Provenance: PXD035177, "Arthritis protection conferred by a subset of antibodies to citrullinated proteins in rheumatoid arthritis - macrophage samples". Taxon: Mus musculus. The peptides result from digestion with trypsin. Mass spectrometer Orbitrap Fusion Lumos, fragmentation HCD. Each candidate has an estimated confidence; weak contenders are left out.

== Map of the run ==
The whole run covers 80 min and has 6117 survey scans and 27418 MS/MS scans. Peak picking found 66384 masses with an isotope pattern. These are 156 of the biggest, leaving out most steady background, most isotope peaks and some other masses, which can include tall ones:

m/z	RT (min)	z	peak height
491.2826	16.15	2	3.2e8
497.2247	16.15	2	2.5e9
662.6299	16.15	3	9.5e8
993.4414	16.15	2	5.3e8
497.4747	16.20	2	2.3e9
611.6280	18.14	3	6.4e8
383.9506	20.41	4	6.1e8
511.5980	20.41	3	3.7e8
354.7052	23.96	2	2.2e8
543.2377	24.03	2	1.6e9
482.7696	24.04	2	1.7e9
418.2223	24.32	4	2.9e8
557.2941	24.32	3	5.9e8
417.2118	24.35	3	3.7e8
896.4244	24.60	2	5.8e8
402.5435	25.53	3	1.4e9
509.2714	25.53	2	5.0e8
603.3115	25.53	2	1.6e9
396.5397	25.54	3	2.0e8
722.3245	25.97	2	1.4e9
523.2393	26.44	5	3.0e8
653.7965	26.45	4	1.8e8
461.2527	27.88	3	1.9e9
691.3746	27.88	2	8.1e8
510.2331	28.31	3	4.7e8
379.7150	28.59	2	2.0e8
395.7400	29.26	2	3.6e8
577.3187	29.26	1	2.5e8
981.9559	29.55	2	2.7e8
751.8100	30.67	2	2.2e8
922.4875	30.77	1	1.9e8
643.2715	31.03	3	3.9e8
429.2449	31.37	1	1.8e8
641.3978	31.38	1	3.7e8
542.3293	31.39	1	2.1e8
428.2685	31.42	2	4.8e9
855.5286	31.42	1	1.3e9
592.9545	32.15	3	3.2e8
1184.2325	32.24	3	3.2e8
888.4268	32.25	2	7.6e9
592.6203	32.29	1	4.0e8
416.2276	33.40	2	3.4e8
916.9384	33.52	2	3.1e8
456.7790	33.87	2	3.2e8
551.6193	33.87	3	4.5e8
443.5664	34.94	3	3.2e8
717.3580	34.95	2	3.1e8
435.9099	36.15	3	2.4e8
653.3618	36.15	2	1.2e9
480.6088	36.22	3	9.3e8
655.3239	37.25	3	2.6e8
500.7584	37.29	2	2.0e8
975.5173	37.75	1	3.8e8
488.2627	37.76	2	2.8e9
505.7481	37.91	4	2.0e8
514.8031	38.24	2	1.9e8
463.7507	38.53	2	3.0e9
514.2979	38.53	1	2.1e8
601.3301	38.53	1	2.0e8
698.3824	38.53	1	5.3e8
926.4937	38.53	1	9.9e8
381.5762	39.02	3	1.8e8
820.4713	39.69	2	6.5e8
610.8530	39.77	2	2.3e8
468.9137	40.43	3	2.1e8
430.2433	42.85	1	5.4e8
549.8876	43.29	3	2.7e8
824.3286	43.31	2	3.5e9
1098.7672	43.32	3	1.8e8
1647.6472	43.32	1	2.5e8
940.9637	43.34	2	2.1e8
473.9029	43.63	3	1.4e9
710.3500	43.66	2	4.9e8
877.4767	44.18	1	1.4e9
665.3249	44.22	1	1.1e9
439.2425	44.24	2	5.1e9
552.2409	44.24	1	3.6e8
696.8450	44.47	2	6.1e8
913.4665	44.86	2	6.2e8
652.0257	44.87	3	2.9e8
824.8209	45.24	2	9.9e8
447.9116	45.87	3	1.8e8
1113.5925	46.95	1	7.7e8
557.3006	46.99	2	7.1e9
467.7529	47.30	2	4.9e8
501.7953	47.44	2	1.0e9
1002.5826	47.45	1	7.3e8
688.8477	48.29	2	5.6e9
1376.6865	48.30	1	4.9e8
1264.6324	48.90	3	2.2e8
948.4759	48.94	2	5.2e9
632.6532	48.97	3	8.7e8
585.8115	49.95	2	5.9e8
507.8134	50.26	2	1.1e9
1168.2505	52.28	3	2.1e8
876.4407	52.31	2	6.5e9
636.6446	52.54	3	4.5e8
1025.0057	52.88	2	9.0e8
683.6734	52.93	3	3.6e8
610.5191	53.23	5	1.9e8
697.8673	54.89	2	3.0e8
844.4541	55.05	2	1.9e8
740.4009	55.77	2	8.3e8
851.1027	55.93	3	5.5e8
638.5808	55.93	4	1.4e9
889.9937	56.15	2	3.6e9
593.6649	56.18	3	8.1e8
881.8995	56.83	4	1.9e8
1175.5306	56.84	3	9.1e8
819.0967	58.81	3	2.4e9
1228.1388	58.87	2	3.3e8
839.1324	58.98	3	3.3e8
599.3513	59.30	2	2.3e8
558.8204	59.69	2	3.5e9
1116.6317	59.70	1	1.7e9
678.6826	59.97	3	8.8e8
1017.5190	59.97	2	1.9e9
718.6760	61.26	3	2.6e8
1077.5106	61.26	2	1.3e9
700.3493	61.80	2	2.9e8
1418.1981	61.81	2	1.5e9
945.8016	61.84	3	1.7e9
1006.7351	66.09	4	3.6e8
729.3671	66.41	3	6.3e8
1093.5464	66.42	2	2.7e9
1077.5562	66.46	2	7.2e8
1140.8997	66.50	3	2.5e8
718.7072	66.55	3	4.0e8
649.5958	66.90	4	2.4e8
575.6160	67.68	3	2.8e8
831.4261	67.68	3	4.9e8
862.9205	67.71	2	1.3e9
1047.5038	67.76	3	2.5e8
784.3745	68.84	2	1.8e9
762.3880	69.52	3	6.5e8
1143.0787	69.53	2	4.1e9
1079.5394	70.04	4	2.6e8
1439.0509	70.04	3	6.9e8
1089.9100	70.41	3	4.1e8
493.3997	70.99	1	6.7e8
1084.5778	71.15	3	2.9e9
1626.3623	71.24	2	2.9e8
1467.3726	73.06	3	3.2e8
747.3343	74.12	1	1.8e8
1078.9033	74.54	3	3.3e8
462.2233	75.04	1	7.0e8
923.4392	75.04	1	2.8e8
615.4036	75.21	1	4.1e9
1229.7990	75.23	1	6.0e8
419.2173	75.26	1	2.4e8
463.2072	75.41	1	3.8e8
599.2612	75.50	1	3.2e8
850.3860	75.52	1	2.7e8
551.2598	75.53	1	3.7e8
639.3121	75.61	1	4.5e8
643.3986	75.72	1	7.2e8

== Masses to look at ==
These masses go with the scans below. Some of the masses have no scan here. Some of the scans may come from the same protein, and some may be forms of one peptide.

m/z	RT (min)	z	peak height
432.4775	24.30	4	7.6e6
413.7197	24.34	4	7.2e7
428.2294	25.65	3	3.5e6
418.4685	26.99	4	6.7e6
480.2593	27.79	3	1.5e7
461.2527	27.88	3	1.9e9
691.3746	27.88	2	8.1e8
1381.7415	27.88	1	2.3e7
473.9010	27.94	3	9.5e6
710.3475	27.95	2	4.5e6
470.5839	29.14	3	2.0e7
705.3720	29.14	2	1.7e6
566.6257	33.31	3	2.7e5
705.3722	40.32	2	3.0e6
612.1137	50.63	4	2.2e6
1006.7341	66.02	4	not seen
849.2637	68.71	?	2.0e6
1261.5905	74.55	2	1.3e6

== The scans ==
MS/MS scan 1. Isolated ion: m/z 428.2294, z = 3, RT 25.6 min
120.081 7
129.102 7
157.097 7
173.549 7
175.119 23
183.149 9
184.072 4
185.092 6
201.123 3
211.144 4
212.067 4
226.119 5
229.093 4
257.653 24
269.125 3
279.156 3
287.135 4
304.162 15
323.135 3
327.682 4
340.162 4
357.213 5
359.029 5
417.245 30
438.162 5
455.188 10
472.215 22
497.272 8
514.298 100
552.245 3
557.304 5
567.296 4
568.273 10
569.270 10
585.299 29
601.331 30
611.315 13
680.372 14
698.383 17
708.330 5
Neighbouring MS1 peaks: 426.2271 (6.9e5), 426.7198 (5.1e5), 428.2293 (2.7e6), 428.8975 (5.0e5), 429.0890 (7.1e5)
Peak identities: 175.119 [y1 +R], 304.162 [y2 +E], 417.245 [y3 +I], 514.298 [y4 +P], 257.653 [y4^2+], 601.331 [y5 +S], 698.383 [y6 +P], 229.093 [b2 +NN], 472.215 [b4 +KD], 585.299 [b5 +L], 287.135 [y2-17], 497.272 [y4-17], 680.372 [y6-18], 212.067 [b2-17], 340.162 [b3-17], 455.188 [b4-17], 568.273 [b5-17], 557.304 [a5], 157.097 [PS-28 internal], 183.149 [LP-28 internal], 185.092 [PS internal], 211.144 [LP internal], 357.213 [KDL internal]
Candidate: NNKDLPSPIER
Estimated confidence: near certain, 99%
Alternative assignments: none found

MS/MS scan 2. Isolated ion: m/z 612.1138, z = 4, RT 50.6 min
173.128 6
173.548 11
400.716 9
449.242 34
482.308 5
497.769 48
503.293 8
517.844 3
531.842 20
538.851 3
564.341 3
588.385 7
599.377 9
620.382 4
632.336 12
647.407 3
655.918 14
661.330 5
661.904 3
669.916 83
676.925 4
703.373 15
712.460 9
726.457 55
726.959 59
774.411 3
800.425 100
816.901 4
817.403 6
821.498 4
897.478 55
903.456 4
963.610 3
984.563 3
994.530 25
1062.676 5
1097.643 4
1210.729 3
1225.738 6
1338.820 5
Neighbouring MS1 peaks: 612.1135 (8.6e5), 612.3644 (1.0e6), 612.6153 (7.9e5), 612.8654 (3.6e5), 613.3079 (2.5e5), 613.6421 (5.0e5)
Peak identities: 503.293 [y4], 632.336 [y5 +E], 703.373 [y6 +A], 800.425 [y7 +P], 400.716 [y7^2+], 897.478 [y8 +P], 449.242 [y8^2+], 994.530 [y9 +P], 497.769 [y9^2+], 963.610 [b9], 482.308 [b9^2+], 1062.676 [b10 +V], 531.842 [b10^2+], 1225.738 [b11 +Y], 1338.820 [b12 +I], 669.916 [b12^2+], 726.457 [b13^2+ +L], 726.959 [b13^2+ iso1]
Candidate: IKGLVRAPQVYILPPPAEQLSR
Estimated confidence: very likely, 90%
Alternative assignments: none found

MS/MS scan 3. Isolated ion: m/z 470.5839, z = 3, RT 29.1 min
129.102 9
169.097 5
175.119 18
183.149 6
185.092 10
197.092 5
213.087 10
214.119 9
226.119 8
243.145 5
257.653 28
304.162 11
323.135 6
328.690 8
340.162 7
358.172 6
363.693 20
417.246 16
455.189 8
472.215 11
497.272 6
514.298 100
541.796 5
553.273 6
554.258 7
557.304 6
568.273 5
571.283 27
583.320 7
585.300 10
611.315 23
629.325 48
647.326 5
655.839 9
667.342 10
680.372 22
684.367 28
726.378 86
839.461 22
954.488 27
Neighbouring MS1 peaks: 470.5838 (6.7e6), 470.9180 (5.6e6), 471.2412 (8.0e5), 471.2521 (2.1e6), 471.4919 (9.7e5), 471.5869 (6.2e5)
Against scan 1, this peptide measures about 127.06 Da heavier. The peaks in common include that scan's y1, y2, y3, y4 and y4^2+.
Peak identities: 175.119 [y1 +R], 304.162 [y2 +E], 417.246 [y3 +I], 514.298 [y4 +P], 257.653 [y4^2+], 629.325 [y5 +S(+27.99)], 726.378 [y6 +P], 363.693 [y6^2+], 839.461 [y7 +L], 954.488 [y8 +D], 541.796 [y9^2+ +K], 655.839 [y11^2+ +NN], 214.119 [b2 +VN], 571.283 [b5 +NKD], 684.367 [b6 +L], 497.272 [y4-17], 611.315 [y5-18], 647.326 [y11-17^2+], 197.092 [b2-17], 553.273 [b5-18], 554.258 [b5-17], 667.342 [b6-17], 185.092 [PS(+27.99)-28 internal], 213.087 [PS(+27.99) internal], 243.145 [NK internal], 358.172 [NKD internal], 472.215 [NNKD internal]
Candidate: VNNKDLPS(+27.99)PIER
Estimated confidence: very likely, 90%
Alternative assignments: none found

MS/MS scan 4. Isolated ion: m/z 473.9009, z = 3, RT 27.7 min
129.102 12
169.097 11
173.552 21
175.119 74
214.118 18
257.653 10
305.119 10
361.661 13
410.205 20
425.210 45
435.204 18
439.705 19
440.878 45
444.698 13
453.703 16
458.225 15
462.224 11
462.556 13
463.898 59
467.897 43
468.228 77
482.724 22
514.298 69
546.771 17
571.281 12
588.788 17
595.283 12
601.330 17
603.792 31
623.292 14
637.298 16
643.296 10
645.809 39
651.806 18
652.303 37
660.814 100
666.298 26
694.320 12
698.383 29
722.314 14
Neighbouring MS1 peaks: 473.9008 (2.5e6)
Against scan 3, this peptide measures about 9.95 Da heavier. Shared peaks include that scan's b2, y1, y4 and y4^2+. Shifted by that mass, divided by the ion's charge: that scan's y9^2+ to 546.771, y11^2+ to 660.814.
Peak identities: 175.119 [y1 +R], 514.298 [y4 +PIE], 257.653 [y4^2+], 601.330 [y5 +S], 698.383 [y6 +P], 482.724 [y8^2+ +D(+37.95)L], 546.771 [y9^2+ +K], 603.792 [y10^2+ +N], 660.814 [y11^2+ +N], 440.878 [y11^3+], 214.118 [b2 +VN], 305.119 [b5^2+ +NKD(+37.95)], 722.314 [b6 +L], 361.661 [b6^2+], 453.703 [b8^2+ +PS], 623.292 [b11^2+ +PIE], 595.283 [y10-17^2+], 651.806 [y11-18^2+], 652.303 [y11-17^2+], 444.698 [b8-18^2+], 694.320 [a6], 467.897 [parent-18^3+], 468.228 [parent-17^3+]
Candidate: VNNKDLPSPIER + a calcium ion in place of two protons (+37.947 Da) (site open)
Estimated confidence: very likely, 90%
Alternative assignments: none found

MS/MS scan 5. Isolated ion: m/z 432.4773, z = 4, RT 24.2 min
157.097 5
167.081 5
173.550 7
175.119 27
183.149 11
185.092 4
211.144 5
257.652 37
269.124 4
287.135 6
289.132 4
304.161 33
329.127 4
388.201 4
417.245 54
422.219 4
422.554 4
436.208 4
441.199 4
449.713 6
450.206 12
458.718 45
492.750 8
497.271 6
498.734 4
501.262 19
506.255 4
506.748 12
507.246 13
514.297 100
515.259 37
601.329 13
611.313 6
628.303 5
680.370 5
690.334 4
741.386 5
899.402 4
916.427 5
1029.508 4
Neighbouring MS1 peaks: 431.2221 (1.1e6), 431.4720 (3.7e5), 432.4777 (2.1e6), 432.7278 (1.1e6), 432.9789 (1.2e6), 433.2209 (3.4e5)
Peak identities: -
Candidate: unassigned

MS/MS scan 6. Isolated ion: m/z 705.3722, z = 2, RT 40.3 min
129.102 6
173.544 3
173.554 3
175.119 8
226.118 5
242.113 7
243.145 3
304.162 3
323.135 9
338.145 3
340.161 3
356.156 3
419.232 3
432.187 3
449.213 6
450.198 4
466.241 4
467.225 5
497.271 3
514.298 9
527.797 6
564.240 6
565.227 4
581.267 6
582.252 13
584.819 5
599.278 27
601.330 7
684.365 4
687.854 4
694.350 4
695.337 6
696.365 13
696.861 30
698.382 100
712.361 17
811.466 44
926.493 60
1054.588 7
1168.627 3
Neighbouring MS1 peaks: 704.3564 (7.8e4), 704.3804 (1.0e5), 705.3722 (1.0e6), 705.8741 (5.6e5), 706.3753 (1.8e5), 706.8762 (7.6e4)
The same neutral mass as scan 3, at another charge, but 11 min later. A modification may sit on another residue here, which would move the fragments between the two sites. Recurring here: that scan's y1, y2 and y4.
Peak identities: 175.119 [y1 +R], 304.162 [y2 +E], 514.298 [y4 +PI], 601.330 [y5 +S], 698.382 [y6 +P], 811.466 [y7 +L], 926.493 [y8 +D], 1054.588 [y9 +K], 527.797 [y9^2+], 1168.627 [y10 +N], 584.819 [y10^2+], 242.113 [b2 +(+27.99)-VN], 356.156 [b3 +N], 599.278 [b5 +KD], 712.361 [b6 +L], 497.271 [y4-17], 338.145 [b3-18], 466.241 [b4-18], 467.225 [b4-17], 581.267 [b5-18], 582.252 [b5-17], 694.350 [b6-18], 695.337 [b6-17], 684.365 [a6], 696.365 [parent-18^2+], 696.861 [parent-17^2+], 243.145 [NK internal]
Candidate: (+27.99)-VNNKDLPSPIER
Estimated confidence: very likely, 90%
Alternative assignments: none found

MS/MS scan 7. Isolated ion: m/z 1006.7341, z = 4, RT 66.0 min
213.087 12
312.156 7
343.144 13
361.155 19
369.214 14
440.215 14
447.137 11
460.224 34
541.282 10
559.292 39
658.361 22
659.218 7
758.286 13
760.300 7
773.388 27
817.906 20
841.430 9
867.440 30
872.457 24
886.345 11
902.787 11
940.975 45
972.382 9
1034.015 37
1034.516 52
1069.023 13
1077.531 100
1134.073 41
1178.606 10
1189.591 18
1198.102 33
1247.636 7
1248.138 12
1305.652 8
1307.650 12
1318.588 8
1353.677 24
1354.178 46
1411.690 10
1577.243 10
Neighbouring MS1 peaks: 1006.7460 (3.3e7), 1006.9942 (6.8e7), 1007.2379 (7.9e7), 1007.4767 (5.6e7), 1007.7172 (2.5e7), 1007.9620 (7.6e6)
Peak identities: 541.282 [y4], 841.430 [y7 +AQT], 1178.606 [y10 +VHT], 1307.650 [y11 +E], 817.906 [y14^2+ +NNV], 867.440 [y15^2+ +V], 940.975 [y16^2+ +F], 1034.015 [y17^2+ +W], 1077.531 [y18^2+ +S], 1134.073 [y19^2+ +I], 1198.102 [y20^2+ +Q], 1247.636 [y21^2+ +V], 1353.677 [y23^2+ +PD], 902.787 [y23^3+], 361.155 [b3 +VTC(+57.02)], 460.224 [b4 +V], 559.292 [b5 +V], 658.361 [b6 +V], 773.388 [b7 +D], 872.457 [b8 +V], 1318.588 [b12], 1069.023 [y18-17^2+], 1189.591 [y20-17^2+], 343.144 [b3-18], 213.087 [DP internal], 312.156 [PDV internal], 440.215 [PDVQ internal], 447.137 [SEDD internal], 1034.516 [y17^2+ iso1], 1248.138 [y21^2+ iso1], 1354.178 [y23^2+ iso1]
Candidate: VTC(+57.02)VVVDVSEDDPDVQISWFVNNVEVHTAQTQTHR
Estimated confidence: near certain, 99%
Alternative assignments: none found

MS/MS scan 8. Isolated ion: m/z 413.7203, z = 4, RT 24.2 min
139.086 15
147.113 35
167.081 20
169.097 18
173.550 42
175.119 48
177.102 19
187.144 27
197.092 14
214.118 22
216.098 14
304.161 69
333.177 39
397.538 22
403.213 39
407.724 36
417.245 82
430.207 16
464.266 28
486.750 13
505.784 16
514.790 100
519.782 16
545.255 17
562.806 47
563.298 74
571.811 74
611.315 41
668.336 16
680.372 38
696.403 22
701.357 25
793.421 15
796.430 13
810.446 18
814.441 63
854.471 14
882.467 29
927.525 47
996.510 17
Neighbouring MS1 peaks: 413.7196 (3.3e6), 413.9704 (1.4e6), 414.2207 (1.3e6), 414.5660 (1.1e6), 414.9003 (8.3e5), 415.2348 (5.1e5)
Peak identities: 175.119 [y1 +R], 304.161 [y2 +E], 417.245 [y3 +I], 680.372 [y6 +PS(-18.01)P], 430.207 [b7^2+], 486.750 [b8^2+ +L]
Candidate: C(+57.02)KVNNKDLPS(-18.01)PIER
Estimated confidence: toss-up, 40%
Alternative assignments: none found

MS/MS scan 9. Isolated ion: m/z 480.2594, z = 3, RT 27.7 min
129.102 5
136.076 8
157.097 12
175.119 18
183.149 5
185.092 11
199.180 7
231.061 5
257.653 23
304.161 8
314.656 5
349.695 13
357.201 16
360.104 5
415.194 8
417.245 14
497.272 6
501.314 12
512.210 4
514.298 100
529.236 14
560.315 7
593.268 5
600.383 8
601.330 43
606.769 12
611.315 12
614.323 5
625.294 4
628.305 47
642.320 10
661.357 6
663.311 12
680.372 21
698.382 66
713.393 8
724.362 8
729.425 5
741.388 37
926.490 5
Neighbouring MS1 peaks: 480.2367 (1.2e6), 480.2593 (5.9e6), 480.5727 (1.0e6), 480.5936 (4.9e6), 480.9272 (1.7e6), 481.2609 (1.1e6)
Compared with scan 4, the neutral mass is about 19.08 Da heavier. The peaks in common include that scan's y1, y4, y4^2+, y5 and y6. Shifted by that mass, divided by the ion's charge: scan 4's b5^2+ to 314.656, b6 to 741.388.
Peak identities: 175.119 [y1 +R], 304.161 [y2 +E], 417.245 [y3 +I], 514.298 [y4 +P], 257.653 [y4^2+], 601.330 [y5 +S], 698.382 [y6 +P], 349.695 [y6^2+], 926.490 [y8 +DL], 157.097 [b1 +(+57.02)-V], 628.305 [b5], 314.656 [b5^2+], 741.388 [b6 +L], 497.272 [y4-17], 680.372 [y6-18], 724.362 [b6-17], 129.102 [a1], 713.393 [a6], 185.092 [PS internal]
Candidate: (+57.02)-VNNKDLPSPIER
Estimated confidence: likely, 75%
Alternative assignments: none found

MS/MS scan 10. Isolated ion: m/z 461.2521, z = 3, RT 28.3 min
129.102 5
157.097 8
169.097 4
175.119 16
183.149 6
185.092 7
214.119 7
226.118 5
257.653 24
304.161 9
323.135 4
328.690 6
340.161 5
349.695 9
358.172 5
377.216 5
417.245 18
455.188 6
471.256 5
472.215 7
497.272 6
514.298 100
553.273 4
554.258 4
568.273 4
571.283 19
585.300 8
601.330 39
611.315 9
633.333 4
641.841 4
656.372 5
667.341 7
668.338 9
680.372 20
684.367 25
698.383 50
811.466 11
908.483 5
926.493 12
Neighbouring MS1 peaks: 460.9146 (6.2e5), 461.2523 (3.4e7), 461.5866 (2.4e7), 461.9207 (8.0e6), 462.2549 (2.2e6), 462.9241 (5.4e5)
Against scan 6, the neutral mass is about 28.00 Da lighter. Shared peaks include scan 6's y1, y2, y4, y5, y6, y7 and y8. Shifted by that mass: that scan's b2 to 214.119, b5 to 571.283, b6 to 684.367.
Peak identities: 175.119 [y1 +R], 304.161 [y2 +E], 417.245 [y3 +I], 514.298 [y4 +P], 257.653 [y4^2+], 601.330 [y5 +S], 698.383 [y6 +P], 349.695 [y6^2+], 811.466 [y7 +L], 926.493 [y8 +D], 641.841 [y11^2+ +NNK], 214.119 [b2 +VN], 571.283 [b5 +NKD], 684.367 [b6 +L], 497.272 [y4-17], 680.372 [y6-18], 908.483 [y8-18], 633.333 [y11-17^2+], 553.273 [b5-18], 554.258 [b5-17], 667.341 [b6-17], 656.372 [a6], 157.097 [PS-28 internal], 185.092 [PS internal], 358.172 [NKD internal], 471.256 [NKDL internal], 472.215 [NNKD internal]
Candidate: VNNKDLPSPIER
Estimated confidence: near certain, 99%
Alternative assignments: none found

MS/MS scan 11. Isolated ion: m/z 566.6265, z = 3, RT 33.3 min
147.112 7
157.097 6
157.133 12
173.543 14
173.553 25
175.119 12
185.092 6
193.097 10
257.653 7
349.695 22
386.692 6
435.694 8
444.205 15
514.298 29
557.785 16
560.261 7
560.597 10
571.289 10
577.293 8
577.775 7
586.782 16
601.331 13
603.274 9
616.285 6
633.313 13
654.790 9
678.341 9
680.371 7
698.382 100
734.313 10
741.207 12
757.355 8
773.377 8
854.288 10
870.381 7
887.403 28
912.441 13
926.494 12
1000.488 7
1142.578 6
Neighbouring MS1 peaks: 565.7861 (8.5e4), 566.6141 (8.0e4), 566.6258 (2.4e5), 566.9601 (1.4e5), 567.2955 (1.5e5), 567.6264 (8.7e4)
Against scan 3, the neutral mass is about 288.13 Da heavier. The peaks in common include that scan's y1, y4 and y4^2+.
Peak identities: 175.119 [y1 +R], 514.298 [y4 +PIE], 257.653 [y4^2+], 601.331 [y5 +S], 698.382 [y6 +P], 349.695 [y6^2+], 926.494 [y8 +DL], 616.285 [b5], 386.692 [b6^2+ +K(+27.99)], 887.403 [b7 +D], 444.205 [b7^2+], 1000.488 [b8 +L], 680.371 [y6-18], 870.381 [b7-17], 435.694 [b7-17^2+], 157.097 [PS-28 internal], 185.092 [PS internal]
Candidate: C(+57.02)KVNNK(+27.99)DLPSPIER
Estimated confidence: very likely, 85%
Alternative assignments: none found

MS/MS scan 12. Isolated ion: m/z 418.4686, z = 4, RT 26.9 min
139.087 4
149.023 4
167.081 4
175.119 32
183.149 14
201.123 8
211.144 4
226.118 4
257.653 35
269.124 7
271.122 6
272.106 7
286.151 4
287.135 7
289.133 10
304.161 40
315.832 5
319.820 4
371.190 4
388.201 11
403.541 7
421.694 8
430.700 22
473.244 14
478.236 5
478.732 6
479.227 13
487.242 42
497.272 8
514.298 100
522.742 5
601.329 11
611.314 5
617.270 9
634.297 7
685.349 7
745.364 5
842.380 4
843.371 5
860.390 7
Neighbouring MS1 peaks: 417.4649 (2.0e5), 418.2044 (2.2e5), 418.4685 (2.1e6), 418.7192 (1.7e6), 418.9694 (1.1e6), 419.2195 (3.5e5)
Compared with scan 11, this peptide measures about 27.01 Da lighter. Recurring here: that scan's y1, y4, y4^2+ and y5. Shifted by that mass, divided by the ion's charge: that scan's b7 to 860.390, b7^2+ to 430.700.
Peak identities: 175.119 [y1 +R], 304.161 [y2 +E], 514.298 [y4 +PI], 257.653 [y4^2+], 601.329 [y5 +S], 289.133 [b2 +C(+57.02)K], 388.201 [b3 +V], 617.270 [b5 +NN(+0.98)], 745.364 [b6 +K], 860.390 [b7 +D], 430.700 [b7^2+], 487.242 [b8^2+ +L], 286.151 [y2-18], 287.135 [y2-17], 497.272 [y4-17], 271.122 [b2-18], 272.106 [b2-17], 842.380 [b7-18], 843.371 [b7-17], 421.694 [b7-18^2+], 478.236 [b8-18^2+], 478.732 [b8-17^2+], 183.149 [LP-28 internal], 211.144 [LP internal]
Candidate: C(+57.02)KVNN(+0.98)KDLPSPIER
Estimated confidence: toss-up, 60%
Alternative assignments: C(+57.02)KVN(+0.98)NKDLPSPIER [toss-up, 40%]
The site of the modification is ambiguous.

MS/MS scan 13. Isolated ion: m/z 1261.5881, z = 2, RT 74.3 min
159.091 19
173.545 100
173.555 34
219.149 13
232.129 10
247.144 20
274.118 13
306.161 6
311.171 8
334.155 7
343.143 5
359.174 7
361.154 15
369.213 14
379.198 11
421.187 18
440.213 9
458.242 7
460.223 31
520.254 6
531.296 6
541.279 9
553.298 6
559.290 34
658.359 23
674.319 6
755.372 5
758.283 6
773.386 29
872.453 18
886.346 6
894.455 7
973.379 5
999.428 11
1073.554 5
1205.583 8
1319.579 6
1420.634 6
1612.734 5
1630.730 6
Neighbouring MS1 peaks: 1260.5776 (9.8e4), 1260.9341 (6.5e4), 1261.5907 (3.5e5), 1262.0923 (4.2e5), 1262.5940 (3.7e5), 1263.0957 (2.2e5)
Relative to scan 7, the neutral mass is about 1501.75 Da lighter. Shared peaks include that scan's b3, b4, b5, b6, b7 and b8.
Peak identities: 232.129 [y2 +VN], 379.198 [y3 +F], 361.154 [b3 +VTC(+57.02)], 460.223 [b4 +V], 559.290 [b5 +V], 658.359 [b6 +V], 773.386 [b7 +D], 872.453 [b8 +V], 343.143 [b3-18], 541.279 [b5-18], 755.372 [b7-18], 531.296 [a5], 359.174 [C(+57.02)VV internal], 421.187 [SWF internal], 440.213 [PDVQ internal], 458.242 [C(+57.02)VVV internal], 520.254 [SWFV internal], 553.298 [PDVQI internal], 159.091 [immonium W]
Candidate: VTC(+57.02)VVVDVSEDDPDVQISWFVN
Estimated confidence: very likely, 90%
Alternative assignments: none found

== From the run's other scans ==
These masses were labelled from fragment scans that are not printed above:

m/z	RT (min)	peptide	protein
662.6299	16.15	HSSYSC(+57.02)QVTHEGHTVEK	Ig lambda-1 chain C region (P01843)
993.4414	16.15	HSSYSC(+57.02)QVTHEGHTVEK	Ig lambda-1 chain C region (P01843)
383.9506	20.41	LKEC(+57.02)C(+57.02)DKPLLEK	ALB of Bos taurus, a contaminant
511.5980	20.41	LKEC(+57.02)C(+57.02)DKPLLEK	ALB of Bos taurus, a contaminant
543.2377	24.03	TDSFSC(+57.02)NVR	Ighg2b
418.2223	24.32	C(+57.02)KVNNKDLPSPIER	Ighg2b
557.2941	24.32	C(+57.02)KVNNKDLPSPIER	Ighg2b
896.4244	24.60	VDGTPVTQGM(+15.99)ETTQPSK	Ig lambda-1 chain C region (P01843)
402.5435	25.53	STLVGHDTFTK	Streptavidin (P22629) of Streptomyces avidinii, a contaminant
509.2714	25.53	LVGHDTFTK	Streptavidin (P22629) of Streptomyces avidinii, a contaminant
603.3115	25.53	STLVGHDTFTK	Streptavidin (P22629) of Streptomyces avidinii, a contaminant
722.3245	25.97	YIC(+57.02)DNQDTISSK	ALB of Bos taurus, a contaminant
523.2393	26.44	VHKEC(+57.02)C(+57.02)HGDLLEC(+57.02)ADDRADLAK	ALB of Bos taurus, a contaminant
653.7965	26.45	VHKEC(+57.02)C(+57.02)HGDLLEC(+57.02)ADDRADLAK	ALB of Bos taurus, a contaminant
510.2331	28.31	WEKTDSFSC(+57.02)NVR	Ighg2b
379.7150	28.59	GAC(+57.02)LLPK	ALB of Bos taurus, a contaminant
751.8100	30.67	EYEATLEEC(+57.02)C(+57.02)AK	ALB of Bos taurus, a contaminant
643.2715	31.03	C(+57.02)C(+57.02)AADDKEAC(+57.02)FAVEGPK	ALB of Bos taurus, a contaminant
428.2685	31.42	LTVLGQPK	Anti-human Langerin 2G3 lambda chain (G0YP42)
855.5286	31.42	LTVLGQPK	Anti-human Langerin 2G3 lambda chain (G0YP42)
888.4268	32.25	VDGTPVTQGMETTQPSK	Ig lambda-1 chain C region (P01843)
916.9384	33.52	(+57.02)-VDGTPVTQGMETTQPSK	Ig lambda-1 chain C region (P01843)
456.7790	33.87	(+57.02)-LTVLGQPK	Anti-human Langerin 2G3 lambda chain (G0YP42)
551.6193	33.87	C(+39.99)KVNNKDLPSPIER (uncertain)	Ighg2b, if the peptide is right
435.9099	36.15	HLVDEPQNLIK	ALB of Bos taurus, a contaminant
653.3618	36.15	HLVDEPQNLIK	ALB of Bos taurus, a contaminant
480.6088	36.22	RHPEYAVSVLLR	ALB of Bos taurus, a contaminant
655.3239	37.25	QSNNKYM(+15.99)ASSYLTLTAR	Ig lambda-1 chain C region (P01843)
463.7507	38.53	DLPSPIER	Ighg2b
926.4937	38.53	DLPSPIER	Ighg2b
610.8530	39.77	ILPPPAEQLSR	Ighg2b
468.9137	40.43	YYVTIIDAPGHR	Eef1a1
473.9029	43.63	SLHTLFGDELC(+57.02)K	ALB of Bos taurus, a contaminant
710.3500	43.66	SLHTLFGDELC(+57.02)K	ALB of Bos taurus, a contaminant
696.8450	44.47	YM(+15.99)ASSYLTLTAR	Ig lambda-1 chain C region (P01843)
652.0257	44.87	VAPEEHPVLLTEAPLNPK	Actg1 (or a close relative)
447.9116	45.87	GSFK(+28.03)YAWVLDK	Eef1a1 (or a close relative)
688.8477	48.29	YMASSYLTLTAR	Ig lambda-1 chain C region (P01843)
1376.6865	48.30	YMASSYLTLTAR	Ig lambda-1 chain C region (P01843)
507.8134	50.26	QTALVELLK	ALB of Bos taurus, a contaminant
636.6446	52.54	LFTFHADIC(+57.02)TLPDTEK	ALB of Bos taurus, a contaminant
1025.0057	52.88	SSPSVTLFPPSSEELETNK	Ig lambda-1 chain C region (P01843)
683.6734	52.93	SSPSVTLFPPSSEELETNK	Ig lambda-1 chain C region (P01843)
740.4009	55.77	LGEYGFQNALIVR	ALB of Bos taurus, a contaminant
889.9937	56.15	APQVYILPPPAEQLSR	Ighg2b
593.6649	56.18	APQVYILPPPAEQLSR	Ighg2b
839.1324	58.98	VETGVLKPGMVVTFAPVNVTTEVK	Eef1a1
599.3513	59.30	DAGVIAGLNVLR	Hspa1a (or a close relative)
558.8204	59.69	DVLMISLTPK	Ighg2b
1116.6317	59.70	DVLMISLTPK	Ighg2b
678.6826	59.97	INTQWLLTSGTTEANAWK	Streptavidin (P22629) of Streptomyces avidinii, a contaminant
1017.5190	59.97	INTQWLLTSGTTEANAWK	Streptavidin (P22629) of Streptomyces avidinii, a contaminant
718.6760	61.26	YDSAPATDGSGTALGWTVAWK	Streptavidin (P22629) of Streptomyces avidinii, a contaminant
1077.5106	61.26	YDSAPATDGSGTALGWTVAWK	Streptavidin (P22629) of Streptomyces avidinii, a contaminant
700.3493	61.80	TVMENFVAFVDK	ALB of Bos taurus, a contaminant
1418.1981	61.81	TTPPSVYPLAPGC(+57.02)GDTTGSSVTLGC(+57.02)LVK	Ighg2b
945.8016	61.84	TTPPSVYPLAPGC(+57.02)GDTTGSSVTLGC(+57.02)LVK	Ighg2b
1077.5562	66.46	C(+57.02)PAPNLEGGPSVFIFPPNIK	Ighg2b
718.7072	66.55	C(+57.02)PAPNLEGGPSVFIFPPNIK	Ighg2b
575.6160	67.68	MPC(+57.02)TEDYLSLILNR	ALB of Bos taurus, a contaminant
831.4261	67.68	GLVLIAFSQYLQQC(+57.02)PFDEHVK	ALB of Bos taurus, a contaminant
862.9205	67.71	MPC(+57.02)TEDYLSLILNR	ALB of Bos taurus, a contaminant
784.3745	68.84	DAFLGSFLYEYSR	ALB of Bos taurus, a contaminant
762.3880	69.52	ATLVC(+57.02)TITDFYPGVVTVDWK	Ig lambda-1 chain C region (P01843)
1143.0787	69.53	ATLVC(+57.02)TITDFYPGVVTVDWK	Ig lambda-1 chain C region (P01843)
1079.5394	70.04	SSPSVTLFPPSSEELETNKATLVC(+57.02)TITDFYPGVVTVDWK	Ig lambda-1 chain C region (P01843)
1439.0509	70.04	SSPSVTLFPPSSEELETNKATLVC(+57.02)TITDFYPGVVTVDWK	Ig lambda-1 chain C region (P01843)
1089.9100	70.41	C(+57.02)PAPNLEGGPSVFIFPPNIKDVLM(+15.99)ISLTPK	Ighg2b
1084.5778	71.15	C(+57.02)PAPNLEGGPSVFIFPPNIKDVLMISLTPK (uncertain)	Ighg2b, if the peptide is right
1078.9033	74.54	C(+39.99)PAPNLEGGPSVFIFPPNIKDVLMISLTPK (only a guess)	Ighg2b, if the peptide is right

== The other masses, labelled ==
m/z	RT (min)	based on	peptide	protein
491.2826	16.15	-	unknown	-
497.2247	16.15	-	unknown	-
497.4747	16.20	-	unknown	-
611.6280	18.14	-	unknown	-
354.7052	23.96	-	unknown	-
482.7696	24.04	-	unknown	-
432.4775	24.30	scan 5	unknown	-
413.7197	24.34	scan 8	C(+57.02)KVNNKDLPS(-18.01)PIER (only a guess)	Ighg2b, if the peptide is right
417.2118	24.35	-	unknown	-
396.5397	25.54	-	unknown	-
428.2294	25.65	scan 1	NNKDLPSPIER	Ighg2b
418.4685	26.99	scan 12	C(+57.02)KVNN(+0.98)KDLPSPIER (site uncertain)	Ighg2b
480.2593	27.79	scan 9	(+57.02)-VNNKDLPSPIER (uncertain)	Ighg2b, if the peptide is right
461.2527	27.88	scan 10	VNNKDLPSPIER	Ighg2b
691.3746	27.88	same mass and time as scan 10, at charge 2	VNNKDLPSPIER	Ighg2b
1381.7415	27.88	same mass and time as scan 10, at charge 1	VNNKDLPSPIER	Ighg2b
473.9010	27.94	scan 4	VNNKDLPSPIER and a calcium ion in place of two protons (+37.947 Da), position not fixed by the fragments	Ighg2b
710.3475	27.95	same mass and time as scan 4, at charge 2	VNNKDLPSPIER, carrying a calcium ion in place of two protons (+37.947 Da) at an undetermined site	Ighg2b
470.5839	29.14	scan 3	VNNKDLPS(+27.99)PIER	Ighg2b
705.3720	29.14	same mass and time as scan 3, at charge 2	VNNKDLPS(+27.99)PIER	Ighg2b
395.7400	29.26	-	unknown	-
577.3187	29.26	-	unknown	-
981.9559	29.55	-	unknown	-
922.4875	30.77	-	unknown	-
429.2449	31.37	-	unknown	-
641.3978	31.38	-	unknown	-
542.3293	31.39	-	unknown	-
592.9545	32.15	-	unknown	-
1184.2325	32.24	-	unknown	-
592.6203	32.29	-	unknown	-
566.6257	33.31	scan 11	C(+57.02)KVNNK(+27.99)DLPSPIER	Ighg2b
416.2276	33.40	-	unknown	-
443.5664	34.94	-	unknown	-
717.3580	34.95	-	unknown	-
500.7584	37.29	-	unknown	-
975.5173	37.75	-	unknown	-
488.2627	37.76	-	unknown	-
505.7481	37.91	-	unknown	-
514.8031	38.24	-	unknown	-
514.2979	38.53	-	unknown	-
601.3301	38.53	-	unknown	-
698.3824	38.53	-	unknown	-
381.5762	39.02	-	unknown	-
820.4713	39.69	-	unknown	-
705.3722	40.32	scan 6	(+27.99)-VNNKDLPSPIER	Ighg2b
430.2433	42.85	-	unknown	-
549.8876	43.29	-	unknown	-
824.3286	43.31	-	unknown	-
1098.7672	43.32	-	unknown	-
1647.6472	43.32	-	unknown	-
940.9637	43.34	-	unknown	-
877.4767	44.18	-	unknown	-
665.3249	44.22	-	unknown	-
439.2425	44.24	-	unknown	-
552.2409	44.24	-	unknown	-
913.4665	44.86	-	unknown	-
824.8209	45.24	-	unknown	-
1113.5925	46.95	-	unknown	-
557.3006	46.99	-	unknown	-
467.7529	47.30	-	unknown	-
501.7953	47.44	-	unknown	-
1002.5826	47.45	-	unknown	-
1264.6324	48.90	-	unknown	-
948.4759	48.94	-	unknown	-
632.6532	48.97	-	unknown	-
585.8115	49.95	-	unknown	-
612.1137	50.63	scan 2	IKGLVRAPQVYILPPPAEQLSR	Ighg2b
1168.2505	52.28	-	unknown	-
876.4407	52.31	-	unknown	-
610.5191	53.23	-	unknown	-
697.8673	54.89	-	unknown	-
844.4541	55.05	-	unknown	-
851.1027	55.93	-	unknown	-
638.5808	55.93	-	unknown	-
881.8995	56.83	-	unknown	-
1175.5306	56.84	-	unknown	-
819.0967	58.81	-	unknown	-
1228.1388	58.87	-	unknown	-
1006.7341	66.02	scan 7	VTC(+57.02)VVVDVSEDDPDVQISWFVNNVEVHTAQTQTHR	Ighg2b (or a close relative)
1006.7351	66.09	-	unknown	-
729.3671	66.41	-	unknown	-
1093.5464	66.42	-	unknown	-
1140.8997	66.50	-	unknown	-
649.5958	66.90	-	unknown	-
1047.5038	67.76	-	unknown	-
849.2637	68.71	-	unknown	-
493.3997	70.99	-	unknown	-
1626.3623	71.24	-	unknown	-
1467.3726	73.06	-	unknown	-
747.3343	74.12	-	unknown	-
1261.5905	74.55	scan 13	VTC(+57.02)VVVDVSEDDPDVQISWFVN	Ighg2b (or a close relative)
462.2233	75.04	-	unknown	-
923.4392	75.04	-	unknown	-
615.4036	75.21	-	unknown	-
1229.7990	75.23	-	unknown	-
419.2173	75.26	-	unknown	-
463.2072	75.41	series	likely an ethoxylated polymer, in a series 44.026 Da apart in neutral mass	-
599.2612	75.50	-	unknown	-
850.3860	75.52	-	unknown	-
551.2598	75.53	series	likely an ethoxylated polymer, in a series 44.026 Da apart in neutral mass	-
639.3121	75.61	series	likely an ethoxylated polymer, in a series 44.026 Da apart in neutral mass	-
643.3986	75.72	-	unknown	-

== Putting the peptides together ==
- Scans 1, 2, 3, 4, 6, 7, 10, 11, 12 and 13: 6 peptides of Immunoglobulin heavy constant gamma 2B (Ighg2b, P01867). These scans cover residues 147-181, 209-222 and 227-248 of its 404 residues. 2 of the peptides could also come from a close relative. Scans 8 and 9 may belong here too.